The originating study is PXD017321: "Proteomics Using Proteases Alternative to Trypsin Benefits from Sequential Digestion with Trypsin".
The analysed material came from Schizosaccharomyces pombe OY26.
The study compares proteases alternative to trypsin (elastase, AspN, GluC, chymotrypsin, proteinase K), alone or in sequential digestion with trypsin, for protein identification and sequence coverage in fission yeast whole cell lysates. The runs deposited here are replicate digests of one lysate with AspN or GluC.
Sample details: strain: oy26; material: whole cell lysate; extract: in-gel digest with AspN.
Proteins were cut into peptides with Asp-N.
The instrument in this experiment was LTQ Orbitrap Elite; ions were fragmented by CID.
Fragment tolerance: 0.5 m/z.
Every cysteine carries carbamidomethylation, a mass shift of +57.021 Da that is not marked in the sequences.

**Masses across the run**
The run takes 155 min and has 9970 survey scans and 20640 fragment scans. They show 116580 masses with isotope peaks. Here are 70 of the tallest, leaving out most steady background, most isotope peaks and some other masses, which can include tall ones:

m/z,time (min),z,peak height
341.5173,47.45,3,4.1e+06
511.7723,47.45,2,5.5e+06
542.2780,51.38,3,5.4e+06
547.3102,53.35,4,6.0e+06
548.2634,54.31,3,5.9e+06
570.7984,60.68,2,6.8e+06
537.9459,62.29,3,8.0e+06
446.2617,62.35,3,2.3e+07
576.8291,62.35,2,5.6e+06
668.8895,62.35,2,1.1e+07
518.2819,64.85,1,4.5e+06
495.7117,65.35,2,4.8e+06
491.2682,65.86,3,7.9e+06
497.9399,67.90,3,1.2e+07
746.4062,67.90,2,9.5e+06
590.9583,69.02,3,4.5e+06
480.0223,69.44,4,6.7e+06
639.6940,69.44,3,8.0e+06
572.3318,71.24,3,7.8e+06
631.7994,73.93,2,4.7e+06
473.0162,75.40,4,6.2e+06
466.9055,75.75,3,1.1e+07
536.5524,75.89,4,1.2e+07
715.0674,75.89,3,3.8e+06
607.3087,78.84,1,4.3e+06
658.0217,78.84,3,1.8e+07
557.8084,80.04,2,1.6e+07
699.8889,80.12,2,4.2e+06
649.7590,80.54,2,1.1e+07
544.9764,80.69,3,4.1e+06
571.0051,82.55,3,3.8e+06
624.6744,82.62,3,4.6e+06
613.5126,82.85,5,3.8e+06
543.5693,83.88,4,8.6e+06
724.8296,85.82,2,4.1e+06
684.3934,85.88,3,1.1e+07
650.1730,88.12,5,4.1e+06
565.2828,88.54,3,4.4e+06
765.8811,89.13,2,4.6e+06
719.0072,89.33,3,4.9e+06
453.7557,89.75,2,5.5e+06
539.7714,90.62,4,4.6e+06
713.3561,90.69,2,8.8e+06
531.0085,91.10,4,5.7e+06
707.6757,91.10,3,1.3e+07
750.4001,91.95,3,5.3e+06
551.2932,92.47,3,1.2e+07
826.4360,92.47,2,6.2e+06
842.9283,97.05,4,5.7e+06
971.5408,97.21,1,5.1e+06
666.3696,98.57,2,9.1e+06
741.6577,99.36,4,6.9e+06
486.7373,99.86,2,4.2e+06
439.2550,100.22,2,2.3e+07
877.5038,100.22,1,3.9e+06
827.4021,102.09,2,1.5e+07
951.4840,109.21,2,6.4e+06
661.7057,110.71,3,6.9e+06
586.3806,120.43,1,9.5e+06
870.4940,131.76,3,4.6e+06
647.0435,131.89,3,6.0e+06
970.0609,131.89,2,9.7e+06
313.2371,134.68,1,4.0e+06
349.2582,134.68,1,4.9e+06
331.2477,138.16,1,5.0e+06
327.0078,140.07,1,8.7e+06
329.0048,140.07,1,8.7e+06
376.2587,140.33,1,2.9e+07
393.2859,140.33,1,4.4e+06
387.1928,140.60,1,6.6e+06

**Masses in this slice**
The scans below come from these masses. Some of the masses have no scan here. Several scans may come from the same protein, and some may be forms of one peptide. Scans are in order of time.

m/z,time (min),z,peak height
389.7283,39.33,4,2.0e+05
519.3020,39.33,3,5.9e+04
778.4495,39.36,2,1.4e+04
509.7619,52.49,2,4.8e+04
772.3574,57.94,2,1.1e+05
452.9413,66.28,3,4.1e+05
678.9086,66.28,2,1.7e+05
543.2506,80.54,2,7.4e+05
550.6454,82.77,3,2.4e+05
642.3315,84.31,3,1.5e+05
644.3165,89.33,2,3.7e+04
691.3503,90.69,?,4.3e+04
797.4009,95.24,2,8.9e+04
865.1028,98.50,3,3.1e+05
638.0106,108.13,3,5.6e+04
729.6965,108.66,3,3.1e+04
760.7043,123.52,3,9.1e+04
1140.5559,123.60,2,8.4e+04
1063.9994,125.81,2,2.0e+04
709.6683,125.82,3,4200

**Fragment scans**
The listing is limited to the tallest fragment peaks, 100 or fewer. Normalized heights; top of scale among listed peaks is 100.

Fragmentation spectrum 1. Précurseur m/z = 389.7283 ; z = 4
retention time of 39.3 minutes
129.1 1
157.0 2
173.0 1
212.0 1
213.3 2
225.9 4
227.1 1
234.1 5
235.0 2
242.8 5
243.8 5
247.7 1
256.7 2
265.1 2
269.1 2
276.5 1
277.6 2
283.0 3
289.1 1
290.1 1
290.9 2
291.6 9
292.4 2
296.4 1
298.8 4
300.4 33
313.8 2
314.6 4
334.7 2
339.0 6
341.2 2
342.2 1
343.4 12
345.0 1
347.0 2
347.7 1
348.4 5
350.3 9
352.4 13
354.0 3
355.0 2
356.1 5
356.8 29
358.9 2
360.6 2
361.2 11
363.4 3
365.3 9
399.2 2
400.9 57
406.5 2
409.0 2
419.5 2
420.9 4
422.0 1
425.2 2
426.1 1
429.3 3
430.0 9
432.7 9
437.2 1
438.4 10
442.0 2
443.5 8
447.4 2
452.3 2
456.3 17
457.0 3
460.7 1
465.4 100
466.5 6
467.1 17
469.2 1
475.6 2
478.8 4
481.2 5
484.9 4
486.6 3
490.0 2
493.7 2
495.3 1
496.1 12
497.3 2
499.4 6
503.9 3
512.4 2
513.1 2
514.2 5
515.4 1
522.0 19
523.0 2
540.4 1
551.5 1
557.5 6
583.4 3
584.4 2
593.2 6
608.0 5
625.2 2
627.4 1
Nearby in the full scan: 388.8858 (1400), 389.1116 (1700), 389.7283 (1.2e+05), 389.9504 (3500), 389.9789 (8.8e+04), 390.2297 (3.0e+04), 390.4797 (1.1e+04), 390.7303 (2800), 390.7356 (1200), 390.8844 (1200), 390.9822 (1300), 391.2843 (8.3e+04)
Assignment: DKKAAIETVTRPRA (99%)
What each peak is: 343.4 y3, 350.3 y6²⁺, 400.9 y7²⁺, 465.4 y8²⁺, 499.4 y4, 522.0 y9²⁺, 557.5 y10²⁺

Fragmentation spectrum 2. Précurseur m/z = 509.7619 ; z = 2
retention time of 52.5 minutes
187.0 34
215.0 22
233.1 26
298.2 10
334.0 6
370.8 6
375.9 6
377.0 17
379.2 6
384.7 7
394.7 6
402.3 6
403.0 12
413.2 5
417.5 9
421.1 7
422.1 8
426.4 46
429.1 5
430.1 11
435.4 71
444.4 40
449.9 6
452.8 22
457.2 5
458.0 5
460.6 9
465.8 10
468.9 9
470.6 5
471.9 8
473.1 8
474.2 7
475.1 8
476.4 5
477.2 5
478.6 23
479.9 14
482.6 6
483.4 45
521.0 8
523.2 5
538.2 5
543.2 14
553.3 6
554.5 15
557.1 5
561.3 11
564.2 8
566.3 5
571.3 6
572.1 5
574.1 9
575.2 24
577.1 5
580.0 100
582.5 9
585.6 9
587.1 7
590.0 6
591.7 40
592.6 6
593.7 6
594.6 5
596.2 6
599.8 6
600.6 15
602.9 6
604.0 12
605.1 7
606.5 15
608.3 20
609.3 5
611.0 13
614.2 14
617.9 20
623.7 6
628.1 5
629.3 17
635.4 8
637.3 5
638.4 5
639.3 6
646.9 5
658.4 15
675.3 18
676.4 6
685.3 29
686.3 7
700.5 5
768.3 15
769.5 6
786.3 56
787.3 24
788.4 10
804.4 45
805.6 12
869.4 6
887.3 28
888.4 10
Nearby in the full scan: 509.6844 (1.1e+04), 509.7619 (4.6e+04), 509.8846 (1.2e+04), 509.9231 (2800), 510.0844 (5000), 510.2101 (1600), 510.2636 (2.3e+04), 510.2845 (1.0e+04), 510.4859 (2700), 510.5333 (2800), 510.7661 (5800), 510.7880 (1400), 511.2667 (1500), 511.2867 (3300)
Assignment: DVENRATTL (99%)
What each peak is: 187.0 a2, 215.0 b2, 233.1 y2, 430.1 a4, 444.4 b8²⁺, 561.3 y5, 596.2 b5-H2O, 614.2 b5, 675.3 y6, 676.4 y6+i, 685.3 b6, 686.3 b6+i, 768.3 b7-H2O, 769.5 b7-H2O+i, 786.3 b7, 804.4 y7, 805.6 y7+i, 869.4 b8-H2O, 887.3 b8, 888.4 b8+i

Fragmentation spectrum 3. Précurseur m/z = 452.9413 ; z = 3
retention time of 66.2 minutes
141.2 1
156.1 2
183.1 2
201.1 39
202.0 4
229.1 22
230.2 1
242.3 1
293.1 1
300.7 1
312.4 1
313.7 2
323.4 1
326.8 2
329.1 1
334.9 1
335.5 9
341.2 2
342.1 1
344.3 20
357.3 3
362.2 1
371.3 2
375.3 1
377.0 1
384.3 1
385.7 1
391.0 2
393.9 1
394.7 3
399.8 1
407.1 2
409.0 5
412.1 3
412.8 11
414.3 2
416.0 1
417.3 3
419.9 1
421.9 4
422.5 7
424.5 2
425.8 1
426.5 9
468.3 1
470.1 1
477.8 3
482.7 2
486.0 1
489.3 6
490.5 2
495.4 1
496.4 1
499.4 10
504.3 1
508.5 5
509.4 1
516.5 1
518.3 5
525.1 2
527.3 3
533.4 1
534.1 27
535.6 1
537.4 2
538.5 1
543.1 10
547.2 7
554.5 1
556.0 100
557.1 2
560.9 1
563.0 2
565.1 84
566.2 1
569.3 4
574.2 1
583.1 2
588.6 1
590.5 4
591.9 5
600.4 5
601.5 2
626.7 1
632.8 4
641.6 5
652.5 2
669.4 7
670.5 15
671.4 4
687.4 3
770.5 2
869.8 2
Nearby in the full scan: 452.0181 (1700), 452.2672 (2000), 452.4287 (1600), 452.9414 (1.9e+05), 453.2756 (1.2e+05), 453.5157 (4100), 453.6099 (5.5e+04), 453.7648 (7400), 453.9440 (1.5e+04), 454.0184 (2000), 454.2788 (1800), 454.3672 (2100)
Assignment: DIIKVTPTSKVVG (99%)
What each peak is: 201.1 a2, 229.1 b2, 335.5 b6²⁺ or y7-H2O²⁺, 344.3 y7²⁺, 394.7 y8²⁺, 489.3 y5, 499.4 y10-H2O²⁺, 508.5 y10²⁺, 556.0 y11-H2O²⁺, 565.1 y11²⁺, 569.3 b5, 590.5 y6, 591.9 b11²⁺, 670.5 b6, 671.4 b6+i, 687.4 y7

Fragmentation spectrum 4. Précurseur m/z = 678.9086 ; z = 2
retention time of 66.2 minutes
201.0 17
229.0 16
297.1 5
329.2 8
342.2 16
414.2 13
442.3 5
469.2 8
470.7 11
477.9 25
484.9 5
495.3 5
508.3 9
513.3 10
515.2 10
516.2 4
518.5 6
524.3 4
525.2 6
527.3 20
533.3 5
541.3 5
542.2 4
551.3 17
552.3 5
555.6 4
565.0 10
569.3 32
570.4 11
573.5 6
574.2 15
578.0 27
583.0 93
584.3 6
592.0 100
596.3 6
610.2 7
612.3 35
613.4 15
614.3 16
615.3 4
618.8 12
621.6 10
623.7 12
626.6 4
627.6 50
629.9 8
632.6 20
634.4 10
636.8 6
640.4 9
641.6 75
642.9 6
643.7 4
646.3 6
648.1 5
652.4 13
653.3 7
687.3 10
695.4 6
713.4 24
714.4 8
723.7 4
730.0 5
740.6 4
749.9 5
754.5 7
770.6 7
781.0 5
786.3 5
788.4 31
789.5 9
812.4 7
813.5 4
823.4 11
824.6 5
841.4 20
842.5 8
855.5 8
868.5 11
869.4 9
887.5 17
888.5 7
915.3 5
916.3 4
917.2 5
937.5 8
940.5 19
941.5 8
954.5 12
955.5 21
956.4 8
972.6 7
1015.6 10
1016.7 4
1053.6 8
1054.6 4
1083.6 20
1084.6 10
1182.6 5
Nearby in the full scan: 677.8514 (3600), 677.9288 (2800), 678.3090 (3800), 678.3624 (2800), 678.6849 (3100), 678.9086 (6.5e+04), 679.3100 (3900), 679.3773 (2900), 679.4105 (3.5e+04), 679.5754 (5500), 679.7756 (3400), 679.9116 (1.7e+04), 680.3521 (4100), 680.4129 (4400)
Same neutral mass as scan 3, at another charge and at about the same time. The peaks in common include that scan's b2, b5, b11²⁺, y7, y10²⁺ and y11²⁺.
Assignment: DIIKVTPTSKVVG (99%)
What each peak is: 201.0 a2, 229.0 b2, 342.2 b3, 442.3 a4, 508.3 y10²⁺, 541.3 a5, 551.3 b5-H2O, 565.0 y11²⁺, 569.3 b5, 570.4 b5+i, 592.0 b11²⁺, 612.3 y12-H2O²⁺, 621.6 y12²⁺, 641.6 b12²⁺, 652.4 b6-H2O, 687.3 y7, 788.4 y8, 789.5 y8+i, 868.5 b8, 887.5 y9, 888.5 y9+i, 937.5 b9-H2O, 955.5 b9, 956.4 b9+i, 1015.6 y10, 1016.7 y10+i, 1083.6 b10, 1084.6 b10+i, 1182.6 b11

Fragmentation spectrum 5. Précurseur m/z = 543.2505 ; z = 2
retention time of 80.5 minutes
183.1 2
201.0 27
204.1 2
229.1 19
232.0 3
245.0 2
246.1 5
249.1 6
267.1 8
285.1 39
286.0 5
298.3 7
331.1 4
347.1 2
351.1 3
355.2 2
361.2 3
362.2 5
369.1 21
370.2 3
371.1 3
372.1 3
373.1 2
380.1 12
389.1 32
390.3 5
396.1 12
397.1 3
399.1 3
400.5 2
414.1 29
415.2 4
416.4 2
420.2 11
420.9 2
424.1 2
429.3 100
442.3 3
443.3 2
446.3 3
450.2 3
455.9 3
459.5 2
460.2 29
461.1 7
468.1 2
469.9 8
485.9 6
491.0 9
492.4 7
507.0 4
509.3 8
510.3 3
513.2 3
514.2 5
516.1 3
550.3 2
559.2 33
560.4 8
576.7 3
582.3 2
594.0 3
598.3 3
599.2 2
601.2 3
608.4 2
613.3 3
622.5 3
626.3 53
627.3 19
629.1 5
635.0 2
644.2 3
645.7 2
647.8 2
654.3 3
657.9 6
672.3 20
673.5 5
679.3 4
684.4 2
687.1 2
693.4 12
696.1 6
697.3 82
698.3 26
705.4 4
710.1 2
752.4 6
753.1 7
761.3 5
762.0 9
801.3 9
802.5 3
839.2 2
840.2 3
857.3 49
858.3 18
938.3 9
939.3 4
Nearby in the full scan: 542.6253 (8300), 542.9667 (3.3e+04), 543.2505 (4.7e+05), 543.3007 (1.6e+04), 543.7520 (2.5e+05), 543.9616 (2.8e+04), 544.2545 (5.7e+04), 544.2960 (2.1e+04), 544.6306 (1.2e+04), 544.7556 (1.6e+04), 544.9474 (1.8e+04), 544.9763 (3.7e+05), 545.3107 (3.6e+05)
Assignment: DLCAVLEHE (99%)
What each peak is: 201.0 a2, 229.1 b2, 267.1 y2-H2O, 285.1 y2, 371.1 b3-H2O, 389.1 b3, 396.1 y3-H2O, 397.1 y3-H2O+i, 414.1 y3, 415.2 y3+i, 420.2 y7-H2O²⁺, 429.3 y7²⁺, 460.2 b4, 461.1 b4+i, 469.9 b8²⁺, 509.3 y4-H2O, 510.3 y4-H2O+i, 559.2 b5, 626.3 y5, 627.3 y5+i, 654.3 b6-H2O, 672.3 b6, 673.5 b6+i, 679.3 y6-H2O, 697.3 y6, 698.3 y6+i, 801.3 b7, 802.5 b7+i, 857.3 y7, 858.3 y7+i, 938.3 b8, 939.3 b8+i

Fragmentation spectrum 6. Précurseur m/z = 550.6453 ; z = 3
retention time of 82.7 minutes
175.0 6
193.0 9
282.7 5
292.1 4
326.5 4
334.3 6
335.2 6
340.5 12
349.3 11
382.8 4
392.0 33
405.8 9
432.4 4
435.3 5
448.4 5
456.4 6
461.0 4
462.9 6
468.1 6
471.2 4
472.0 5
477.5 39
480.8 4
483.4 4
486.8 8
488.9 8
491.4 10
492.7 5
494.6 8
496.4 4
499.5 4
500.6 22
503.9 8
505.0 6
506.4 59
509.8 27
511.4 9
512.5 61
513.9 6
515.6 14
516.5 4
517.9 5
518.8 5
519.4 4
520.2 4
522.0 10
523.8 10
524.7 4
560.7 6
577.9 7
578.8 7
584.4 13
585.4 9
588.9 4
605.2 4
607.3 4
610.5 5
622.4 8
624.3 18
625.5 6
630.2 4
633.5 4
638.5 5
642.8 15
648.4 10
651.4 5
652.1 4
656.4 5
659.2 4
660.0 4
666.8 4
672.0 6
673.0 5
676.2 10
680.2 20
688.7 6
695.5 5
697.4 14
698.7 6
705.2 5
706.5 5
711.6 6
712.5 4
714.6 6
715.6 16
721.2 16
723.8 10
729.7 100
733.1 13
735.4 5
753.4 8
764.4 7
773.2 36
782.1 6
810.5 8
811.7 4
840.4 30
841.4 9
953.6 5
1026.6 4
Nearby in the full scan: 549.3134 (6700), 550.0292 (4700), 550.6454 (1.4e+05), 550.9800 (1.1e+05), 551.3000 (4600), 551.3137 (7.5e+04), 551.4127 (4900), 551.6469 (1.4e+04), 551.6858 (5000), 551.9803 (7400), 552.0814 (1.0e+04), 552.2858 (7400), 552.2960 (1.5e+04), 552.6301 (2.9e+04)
Assignment: DAIRKLLSEKFGVSS (99%)
What each peak is: 193.0 y2, 292.1 y3, 349.3 y4 or b6²⁺, 405.8 b7²⁺, 477.5 y9²⁺, 486.8 b13³⁺, 488.9 y13³⁺, 512.5 y14³⁺, 577.9 b10²⁺, 584.4 b5, 624.3 y6, 625.5 y6+i, 642.8 b11-NH3²⁺ or b11-H2O²⁺, 651.4 b11²⁺, 676.2 y12²⁺, 680.2 b12²⁺, 697.4 b6, 729.7 b13²⁺, 753.4 y7, 773.2 b14²⁺, 810.5 b7, 811.7 b7+i, 840.4 y8, 841.4 y8+i, 953.6 y9, 1026.6 b9

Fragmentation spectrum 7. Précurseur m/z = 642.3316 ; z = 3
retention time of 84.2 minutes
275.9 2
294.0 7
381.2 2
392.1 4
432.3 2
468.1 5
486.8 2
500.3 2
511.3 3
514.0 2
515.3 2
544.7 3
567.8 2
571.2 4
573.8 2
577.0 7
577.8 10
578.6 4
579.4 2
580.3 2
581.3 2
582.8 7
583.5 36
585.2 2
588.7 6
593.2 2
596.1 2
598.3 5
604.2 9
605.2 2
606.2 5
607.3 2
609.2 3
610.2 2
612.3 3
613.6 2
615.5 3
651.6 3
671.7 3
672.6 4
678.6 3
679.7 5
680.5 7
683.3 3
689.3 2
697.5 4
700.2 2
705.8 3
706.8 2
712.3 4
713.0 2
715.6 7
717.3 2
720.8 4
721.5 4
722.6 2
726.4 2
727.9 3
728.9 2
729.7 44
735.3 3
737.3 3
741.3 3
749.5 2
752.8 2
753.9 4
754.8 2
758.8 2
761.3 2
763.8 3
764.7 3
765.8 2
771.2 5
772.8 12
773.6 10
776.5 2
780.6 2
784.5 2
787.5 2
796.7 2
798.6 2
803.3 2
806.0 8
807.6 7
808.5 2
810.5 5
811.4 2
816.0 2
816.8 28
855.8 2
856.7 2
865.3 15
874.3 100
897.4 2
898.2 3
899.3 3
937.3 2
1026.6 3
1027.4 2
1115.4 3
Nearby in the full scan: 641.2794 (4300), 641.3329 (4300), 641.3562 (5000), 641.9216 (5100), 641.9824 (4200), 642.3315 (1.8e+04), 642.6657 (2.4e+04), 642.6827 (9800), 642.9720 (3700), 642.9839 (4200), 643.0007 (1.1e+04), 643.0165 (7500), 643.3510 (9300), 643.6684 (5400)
Compared with scan 6, this peptide measures about 275.06 Da heavier. Recurring here: that scan's b6, b7, b9, b10²⁺, b13²⁺ and b14²⁺. Shifted by that mass, divided by the ion's charge: that scan's y2 to 468.1 (y4 here), y8 to 1115.4 (y10 here), y14³⁺ to 604.2 (y16³⁺ here).
Assignment: DAIRKLLSEKFGVSSDC (99%)
What each peak is: 294.0 y2, 468.1 y4, 577.8 b10²⁺, 604.2 y16³⁺, 697.5 b6, 729.7 b13²⁺, 735.3 y13²⁺, 771.2 y7, 772.8 b14²⁺, 810.5 b7, 811.4 b7+i, 816.8 b15²⁺, 865.3 b16-H2O²⁺ or b16-NH3²⁺, 874.3 b16²⁺, 1026.6 b9, 1115.4 y10

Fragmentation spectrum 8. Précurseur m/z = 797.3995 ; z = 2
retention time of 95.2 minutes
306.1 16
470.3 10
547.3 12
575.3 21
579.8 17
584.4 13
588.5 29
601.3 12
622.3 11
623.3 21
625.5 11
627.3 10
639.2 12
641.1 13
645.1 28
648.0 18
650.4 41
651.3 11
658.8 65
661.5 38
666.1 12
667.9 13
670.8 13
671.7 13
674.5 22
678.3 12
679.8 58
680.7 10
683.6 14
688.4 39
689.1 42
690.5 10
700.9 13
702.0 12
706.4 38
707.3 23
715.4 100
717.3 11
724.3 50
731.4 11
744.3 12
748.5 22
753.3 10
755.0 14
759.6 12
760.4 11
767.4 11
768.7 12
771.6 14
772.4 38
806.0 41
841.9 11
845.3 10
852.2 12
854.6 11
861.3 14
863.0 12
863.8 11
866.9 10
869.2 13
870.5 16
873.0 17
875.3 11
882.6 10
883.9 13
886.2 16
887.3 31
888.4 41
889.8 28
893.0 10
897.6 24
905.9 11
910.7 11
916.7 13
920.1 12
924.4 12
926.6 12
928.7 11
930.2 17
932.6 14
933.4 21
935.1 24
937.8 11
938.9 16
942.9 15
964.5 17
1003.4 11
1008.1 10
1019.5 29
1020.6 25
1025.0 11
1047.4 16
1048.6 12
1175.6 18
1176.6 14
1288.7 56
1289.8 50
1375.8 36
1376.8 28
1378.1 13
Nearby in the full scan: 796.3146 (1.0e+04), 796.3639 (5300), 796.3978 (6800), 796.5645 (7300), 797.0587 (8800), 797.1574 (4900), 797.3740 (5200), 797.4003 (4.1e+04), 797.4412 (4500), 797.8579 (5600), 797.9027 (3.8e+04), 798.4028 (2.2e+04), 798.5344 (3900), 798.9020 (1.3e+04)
Assignment: DLAQFMVQNKLSAE (99%)
What each peak is: 306.1 y3, 547.3 y5 or a5, 575.3 b5, 648.0 y11²⁺, 661.5 y6, 683.6 y12²⁺, 688.4 b6-H2O, 706.4 b6, 707.3 b6+i, 772.4 y7-NH3, 888.4 y8, 933.4 b8, 1175.6 b10, 1176.6 b10+i, 1288.7 b11, 1289.8 b11+i, 1375.8 b12, 1376.8 b12+i

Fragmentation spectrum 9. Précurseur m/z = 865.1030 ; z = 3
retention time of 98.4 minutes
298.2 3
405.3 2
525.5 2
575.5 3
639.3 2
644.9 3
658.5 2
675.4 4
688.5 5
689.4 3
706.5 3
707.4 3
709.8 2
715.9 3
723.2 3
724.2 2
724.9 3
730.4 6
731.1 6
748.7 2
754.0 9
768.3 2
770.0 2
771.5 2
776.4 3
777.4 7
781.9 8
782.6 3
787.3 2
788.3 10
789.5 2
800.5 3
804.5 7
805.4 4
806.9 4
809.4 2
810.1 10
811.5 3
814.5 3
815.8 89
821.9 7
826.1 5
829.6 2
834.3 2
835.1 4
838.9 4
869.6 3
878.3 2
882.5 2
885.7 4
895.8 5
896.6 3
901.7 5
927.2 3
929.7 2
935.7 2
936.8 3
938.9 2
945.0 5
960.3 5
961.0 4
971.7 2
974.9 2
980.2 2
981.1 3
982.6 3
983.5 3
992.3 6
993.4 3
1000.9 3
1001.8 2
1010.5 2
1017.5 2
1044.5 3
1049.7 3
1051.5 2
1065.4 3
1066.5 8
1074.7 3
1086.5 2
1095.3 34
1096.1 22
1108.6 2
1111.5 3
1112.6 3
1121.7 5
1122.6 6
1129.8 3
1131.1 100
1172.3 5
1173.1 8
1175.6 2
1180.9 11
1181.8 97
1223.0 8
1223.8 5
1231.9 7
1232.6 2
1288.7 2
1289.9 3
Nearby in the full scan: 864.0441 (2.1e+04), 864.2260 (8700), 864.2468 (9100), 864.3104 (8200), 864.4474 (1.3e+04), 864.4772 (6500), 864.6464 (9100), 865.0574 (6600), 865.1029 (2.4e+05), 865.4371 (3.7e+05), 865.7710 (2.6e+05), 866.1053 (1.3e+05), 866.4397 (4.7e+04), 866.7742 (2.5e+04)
Assignment: DLAQFMVQNKLSAEDVENRATTL (99%)
What each peak is: 405.3 y4, 675.4 y6, 754.0 b20³⁺, 788.3 b14²⁺ or b7-NH3, 804.5 y7, 1095.3 b19²⁺, 1175.6 b10, 1180.9 b21²⁺, 1223.0 b22-H2O²⁺ or b22-NH3²⁺, 1288.7 b11

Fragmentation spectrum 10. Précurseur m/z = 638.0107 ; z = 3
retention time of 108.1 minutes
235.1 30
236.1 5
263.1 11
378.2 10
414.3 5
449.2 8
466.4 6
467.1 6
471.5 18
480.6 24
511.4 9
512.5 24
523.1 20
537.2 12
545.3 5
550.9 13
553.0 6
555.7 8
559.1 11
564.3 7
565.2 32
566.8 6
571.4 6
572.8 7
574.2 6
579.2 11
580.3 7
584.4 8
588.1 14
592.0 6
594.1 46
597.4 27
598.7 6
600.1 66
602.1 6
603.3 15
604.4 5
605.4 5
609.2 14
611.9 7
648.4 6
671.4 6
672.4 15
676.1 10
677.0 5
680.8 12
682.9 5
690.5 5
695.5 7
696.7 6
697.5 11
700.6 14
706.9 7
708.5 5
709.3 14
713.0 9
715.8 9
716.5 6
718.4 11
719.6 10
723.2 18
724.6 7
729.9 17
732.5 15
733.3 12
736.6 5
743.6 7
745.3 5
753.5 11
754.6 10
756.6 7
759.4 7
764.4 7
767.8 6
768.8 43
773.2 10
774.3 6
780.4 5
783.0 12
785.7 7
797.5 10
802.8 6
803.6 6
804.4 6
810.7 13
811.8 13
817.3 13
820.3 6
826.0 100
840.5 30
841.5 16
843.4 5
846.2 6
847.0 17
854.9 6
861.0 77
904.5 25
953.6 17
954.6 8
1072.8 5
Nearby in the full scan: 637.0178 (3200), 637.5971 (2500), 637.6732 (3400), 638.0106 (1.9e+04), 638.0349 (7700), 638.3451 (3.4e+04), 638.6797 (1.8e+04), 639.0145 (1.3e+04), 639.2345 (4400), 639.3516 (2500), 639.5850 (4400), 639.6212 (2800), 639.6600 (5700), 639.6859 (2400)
Relative to scan 6, the neutral mass is about 262.10 Da heavier. The peaks in common include that scan's y7, y8, y9, y12²⁺ and y14³⁺. Shifted by that mass, divided by the ion's charge: that scan's b7²⁺ to 537.2 (b9²⁺ here), b10²⁺ to 709.3 (b12²⁺ here).
Assignment: DFDAIRKLLSEKFGVSS (99%)
What each peak is: 235.1 a2, 263.1 b2, 378.2 b3, 449.2 b4, 471.5 b8-H2O²⁺, 480.6 b8²⁺, 512.5 y14³⁺, 537.2 b9²⁺, 550.9 y15³⁺, 600.1 y16³⁺, 603.3 b16³⁺, 676.1 y12²⁺, 709.3 b12²⁺, 718.4 b6, 732.5 y13²⁺, 753.5 y7, 840.5 y8, 841.5 y8+i, 953.6 y9, 954.6 y9+i

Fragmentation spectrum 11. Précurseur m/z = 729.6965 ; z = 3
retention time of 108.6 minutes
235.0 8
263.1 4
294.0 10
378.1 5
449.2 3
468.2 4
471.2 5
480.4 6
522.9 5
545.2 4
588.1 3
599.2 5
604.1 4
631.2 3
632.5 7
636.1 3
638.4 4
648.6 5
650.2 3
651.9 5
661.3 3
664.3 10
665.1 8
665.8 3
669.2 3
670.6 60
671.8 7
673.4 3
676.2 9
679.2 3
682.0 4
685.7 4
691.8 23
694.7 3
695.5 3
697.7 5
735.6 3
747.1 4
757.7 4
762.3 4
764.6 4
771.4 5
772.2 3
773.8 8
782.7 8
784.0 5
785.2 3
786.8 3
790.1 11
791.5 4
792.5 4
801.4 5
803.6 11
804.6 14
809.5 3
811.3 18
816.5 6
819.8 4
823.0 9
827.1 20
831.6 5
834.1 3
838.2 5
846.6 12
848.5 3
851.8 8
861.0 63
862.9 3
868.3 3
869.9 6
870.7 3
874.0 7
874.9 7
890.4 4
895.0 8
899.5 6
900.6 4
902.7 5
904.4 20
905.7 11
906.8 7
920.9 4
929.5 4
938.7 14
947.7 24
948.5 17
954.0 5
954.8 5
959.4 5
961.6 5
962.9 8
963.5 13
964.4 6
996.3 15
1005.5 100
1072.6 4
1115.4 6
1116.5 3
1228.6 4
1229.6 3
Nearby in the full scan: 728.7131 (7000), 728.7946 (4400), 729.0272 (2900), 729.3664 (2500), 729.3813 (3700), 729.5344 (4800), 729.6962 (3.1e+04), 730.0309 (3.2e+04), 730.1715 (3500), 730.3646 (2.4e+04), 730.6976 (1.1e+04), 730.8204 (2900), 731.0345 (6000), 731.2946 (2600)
Against scan 7, the neutral mass is about 262.09 Da heavier. Shared peaks include scan 7's y2, y4, y7 and y10. Moved by the same mass, divided by the ion's charge: that scan's b6 to 959.4 (b8 here), b7 to 1072.6 (b9 here), b15²⁺ to 947.7 (b17²⁺ here), b16²⁺ to 1005.5 (b18²⁺ here).
Assignment: DFDAIRKLLSEKFGVSSDC (99%)
What each peak is: 235.0 a2, 263.1 b2, 294.0 y2, 378.1 b3, 449.2 b4, 468.2 y4, 670.6 b18³⁺, 771.4 y7, 773.8 b13-H2O²⁺ or b13-NH3²⁺, 782.7 b13²⁺, 804.6 y14-H2O²⁺, 811.3 b14²⁺, 846.6 b7, 899.5 y8, 900.6 y8+i, 904.4 b16²⁺, 938.7 b17-H2O²⁺, 947.7 b17²⁺, 959.4 b8, 962.9 y17²⁺, 1005.5 b18²⁺, 1072.6 b9, 1115.4 y10, 1116.5 y10+i, 1228.6 y11, 1229.6 y11+i

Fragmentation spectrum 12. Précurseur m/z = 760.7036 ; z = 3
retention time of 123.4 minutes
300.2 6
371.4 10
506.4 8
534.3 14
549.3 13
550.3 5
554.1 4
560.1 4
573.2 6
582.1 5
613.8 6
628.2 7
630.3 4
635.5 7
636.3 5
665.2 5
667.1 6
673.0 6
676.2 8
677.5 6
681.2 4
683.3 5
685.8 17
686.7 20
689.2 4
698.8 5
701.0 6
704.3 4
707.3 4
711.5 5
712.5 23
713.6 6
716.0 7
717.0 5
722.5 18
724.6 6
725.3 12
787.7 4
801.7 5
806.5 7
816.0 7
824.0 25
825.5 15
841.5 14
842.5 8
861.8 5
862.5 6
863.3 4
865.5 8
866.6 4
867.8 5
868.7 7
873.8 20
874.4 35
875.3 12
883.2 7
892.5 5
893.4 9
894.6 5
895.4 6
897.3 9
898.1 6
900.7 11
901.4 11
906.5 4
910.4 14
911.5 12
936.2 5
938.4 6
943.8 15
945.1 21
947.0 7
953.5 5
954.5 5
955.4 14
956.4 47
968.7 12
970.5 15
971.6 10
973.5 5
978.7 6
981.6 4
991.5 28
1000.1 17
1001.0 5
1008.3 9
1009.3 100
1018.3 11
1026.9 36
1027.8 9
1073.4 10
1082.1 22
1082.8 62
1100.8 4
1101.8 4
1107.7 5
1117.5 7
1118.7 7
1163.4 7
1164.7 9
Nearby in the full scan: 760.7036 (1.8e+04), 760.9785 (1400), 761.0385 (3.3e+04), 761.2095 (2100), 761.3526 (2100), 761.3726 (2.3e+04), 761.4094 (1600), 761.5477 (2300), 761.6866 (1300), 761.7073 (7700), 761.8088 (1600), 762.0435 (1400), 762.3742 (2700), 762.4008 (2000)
Assignment: DIAAYTQFPGVFEEYRQFV (99%)
What each peak is: 300.2 b3, 371.4 b4, 534.3 b5, 549.3 y4, 550.3 y4+i, 635.5 b6, 685.8 y11²⁺, 712.5 y5, 713.6 y5+i, 841.5 y6, 842.5 y6+i, 893.4 b8-NH3, 894.6 b8-NH3+i, 910.4 b8, 955.4 y15²⁺, 970.5 y7, 971.6 y7+i, 1026.9 y17²⁺, 1082.1 b18²⁺, 1082.8 y18²⁺, 1117.5 y8

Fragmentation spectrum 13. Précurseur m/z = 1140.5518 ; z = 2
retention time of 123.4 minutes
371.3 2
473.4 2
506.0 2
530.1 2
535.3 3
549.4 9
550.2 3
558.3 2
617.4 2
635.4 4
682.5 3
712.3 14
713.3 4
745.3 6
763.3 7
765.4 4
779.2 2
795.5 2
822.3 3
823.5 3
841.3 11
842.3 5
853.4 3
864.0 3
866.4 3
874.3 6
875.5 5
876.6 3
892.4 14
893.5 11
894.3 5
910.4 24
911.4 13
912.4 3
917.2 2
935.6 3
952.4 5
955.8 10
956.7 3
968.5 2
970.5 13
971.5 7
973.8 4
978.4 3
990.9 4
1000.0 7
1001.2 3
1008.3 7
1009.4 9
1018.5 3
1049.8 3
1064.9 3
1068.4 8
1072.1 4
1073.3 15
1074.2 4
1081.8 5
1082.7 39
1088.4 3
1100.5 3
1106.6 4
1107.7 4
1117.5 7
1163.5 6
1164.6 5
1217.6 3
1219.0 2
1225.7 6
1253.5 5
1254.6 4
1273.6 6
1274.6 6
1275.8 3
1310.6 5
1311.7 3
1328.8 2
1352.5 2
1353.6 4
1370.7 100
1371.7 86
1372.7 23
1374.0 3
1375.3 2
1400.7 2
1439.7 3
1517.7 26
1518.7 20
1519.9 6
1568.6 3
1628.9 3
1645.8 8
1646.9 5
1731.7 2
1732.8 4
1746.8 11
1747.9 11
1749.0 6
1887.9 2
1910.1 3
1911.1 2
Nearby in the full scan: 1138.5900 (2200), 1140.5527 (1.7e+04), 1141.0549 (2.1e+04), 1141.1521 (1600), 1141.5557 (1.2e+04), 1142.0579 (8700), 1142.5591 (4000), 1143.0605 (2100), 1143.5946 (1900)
Same neutral mass as scan 12, at another charge and at about the same time. Shared peaks include scan 12's b6, b8, y4, y5, y6, y7, y8 and y15²⁺.
Assignment: DIAAYTQFPGVFEEYRQFV (99%)
What each peak is: 371.3 b4, 549.4 y4, 617.4 b6-H2O, 635.4 b6, 712.3 y5, 713.3 y5+i, 745.3 b7-H2O, 763.3 b7, 841.3 y6, 842.3 y6+i, 892.4 b8-H2O, 910.4 b8, 911.4 b8+i, 952.4 y7-H2O, 955.8 y15²⁺, 970.5 y7, 971.5 y7+i, 1100.5 y8-NH3, 1117.5 y8, 1163.5 b11, 1164.6 b11+i, 1273.6 y10, 1274.6 y10+i, 1310.6 b12, 1311.7 b12+i, 1353.6 y11-NH3, 1370.7 y11, 1371.7 y11+i, 1439.7 b13, 1517.7 y12, 1518.7 y12+i, 1645.8 y13, 1646.9 y13+i, 1731.7 b15, 1746.8 y14, 1747.9 y14+i, 1887.9 b16

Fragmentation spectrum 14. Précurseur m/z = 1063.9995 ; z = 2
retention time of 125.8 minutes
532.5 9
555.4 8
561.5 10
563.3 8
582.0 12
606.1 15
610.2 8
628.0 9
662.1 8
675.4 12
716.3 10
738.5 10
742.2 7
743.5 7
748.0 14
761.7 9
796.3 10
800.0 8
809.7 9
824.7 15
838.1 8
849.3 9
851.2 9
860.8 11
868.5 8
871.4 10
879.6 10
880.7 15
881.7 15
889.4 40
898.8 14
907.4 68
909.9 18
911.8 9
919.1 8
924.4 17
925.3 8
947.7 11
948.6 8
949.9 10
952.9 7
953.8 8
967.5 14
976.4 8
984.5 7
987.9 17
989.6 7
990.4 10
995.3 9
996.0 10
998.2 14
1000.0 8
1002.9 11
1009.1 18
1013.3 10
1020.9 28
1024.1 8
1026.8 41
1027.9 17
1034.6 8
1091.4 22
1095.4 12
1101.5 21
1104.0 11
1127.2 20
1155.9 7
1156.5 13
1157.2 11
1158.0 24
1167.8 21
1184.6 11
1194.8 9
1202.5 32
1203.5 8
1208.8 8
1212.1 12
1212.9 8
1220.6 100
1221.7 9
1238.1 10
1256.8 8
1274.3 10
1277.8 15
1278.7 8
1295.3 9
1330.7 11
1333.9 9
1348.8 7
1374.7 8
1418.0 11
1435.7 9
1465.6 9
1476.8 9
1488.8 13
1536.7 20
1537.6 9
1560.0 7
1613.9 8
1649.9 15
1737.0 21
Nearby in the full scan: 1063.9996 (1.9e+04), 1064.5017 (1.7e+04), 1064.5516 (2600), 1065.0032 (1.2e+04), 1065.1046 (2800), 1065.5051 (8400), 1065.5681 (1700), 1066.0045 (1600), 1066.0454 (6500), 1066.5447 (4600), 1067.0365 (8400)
Assignment: DSMSGLTSQPSFGAVLASVDGT (99%)
What each peak is: 563.3 a6, 662.1 y7, 743.5 y8-H2O, 871.4 y10-H2O, 889.4 y10, 907.4 b9, 976.4 a10, 1091.4 b11, 1220.6 y13, 1221.7 y13+i, 1330.7 y14-H2O, 1435.7 y15, 1465.6 b15, 1536.7 y16, 1537.6 y16+i, 1649.9 y17 or b17

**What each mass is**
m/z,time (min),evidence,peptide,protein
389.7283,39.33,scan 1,DKKAAIETVTRPRA,pyr1
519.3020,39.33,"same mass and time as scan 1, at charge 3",DKKAAIETVTRPRA,pyr1
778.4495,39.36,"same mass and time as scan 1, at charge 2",DKKAAIETVTRPRA,pyr1
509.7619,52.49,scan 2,DVENRATTL,pyr1
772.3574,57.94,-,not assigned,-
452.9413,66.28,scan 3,DIIKVTPTSKVVG,pyr1
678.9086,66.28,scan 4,DIIKVTPTSKVVG,pyr1
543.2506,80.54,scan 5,DLCAVLEHE,pyr1
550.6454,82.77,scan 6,DAIRKLLSEKFGVSS,pyr1
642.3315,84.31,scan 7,DAIRKLLSEKFGVSSDC,pyr1
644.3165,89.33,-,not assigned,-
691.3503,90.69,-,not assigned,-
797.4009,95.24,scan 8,DLAQFMVQNKLSAE,pyr1
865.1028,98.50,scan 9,DLAQFMVQNKLSAEDVENRATTL,pyr1
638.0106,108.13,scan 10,DFDAIRKLLSEKFGVSS,pyr1
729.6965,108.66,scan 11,DFDAIRKLLSEKFGVSSDC,pyr1
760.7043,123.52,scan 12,DIAAYTQFPGVFEEYRQFV,pyr1
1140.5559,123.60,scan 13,DIAAYTQFPGVFEEYRQFV,pyr1
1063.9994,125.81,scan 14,DSMSGLTSQPSFGAVLASVDGT,pyr1
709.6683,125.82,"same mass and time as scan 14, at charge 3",DSMSGLTSQPSFGAVLASVDGT,pyr1

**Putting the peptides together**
- Scans 1, 2, 3, 4, 5, 6, 7, 8, 9, 10, 11, 12, 13 and 14: 12 peptides of Pyruvate carboxylase (pyr1, Q9UUE1). These scans cover residues 805-826, 907-942, 991-1028, 1096-1109 and 1177-1185 of its 1185 residues.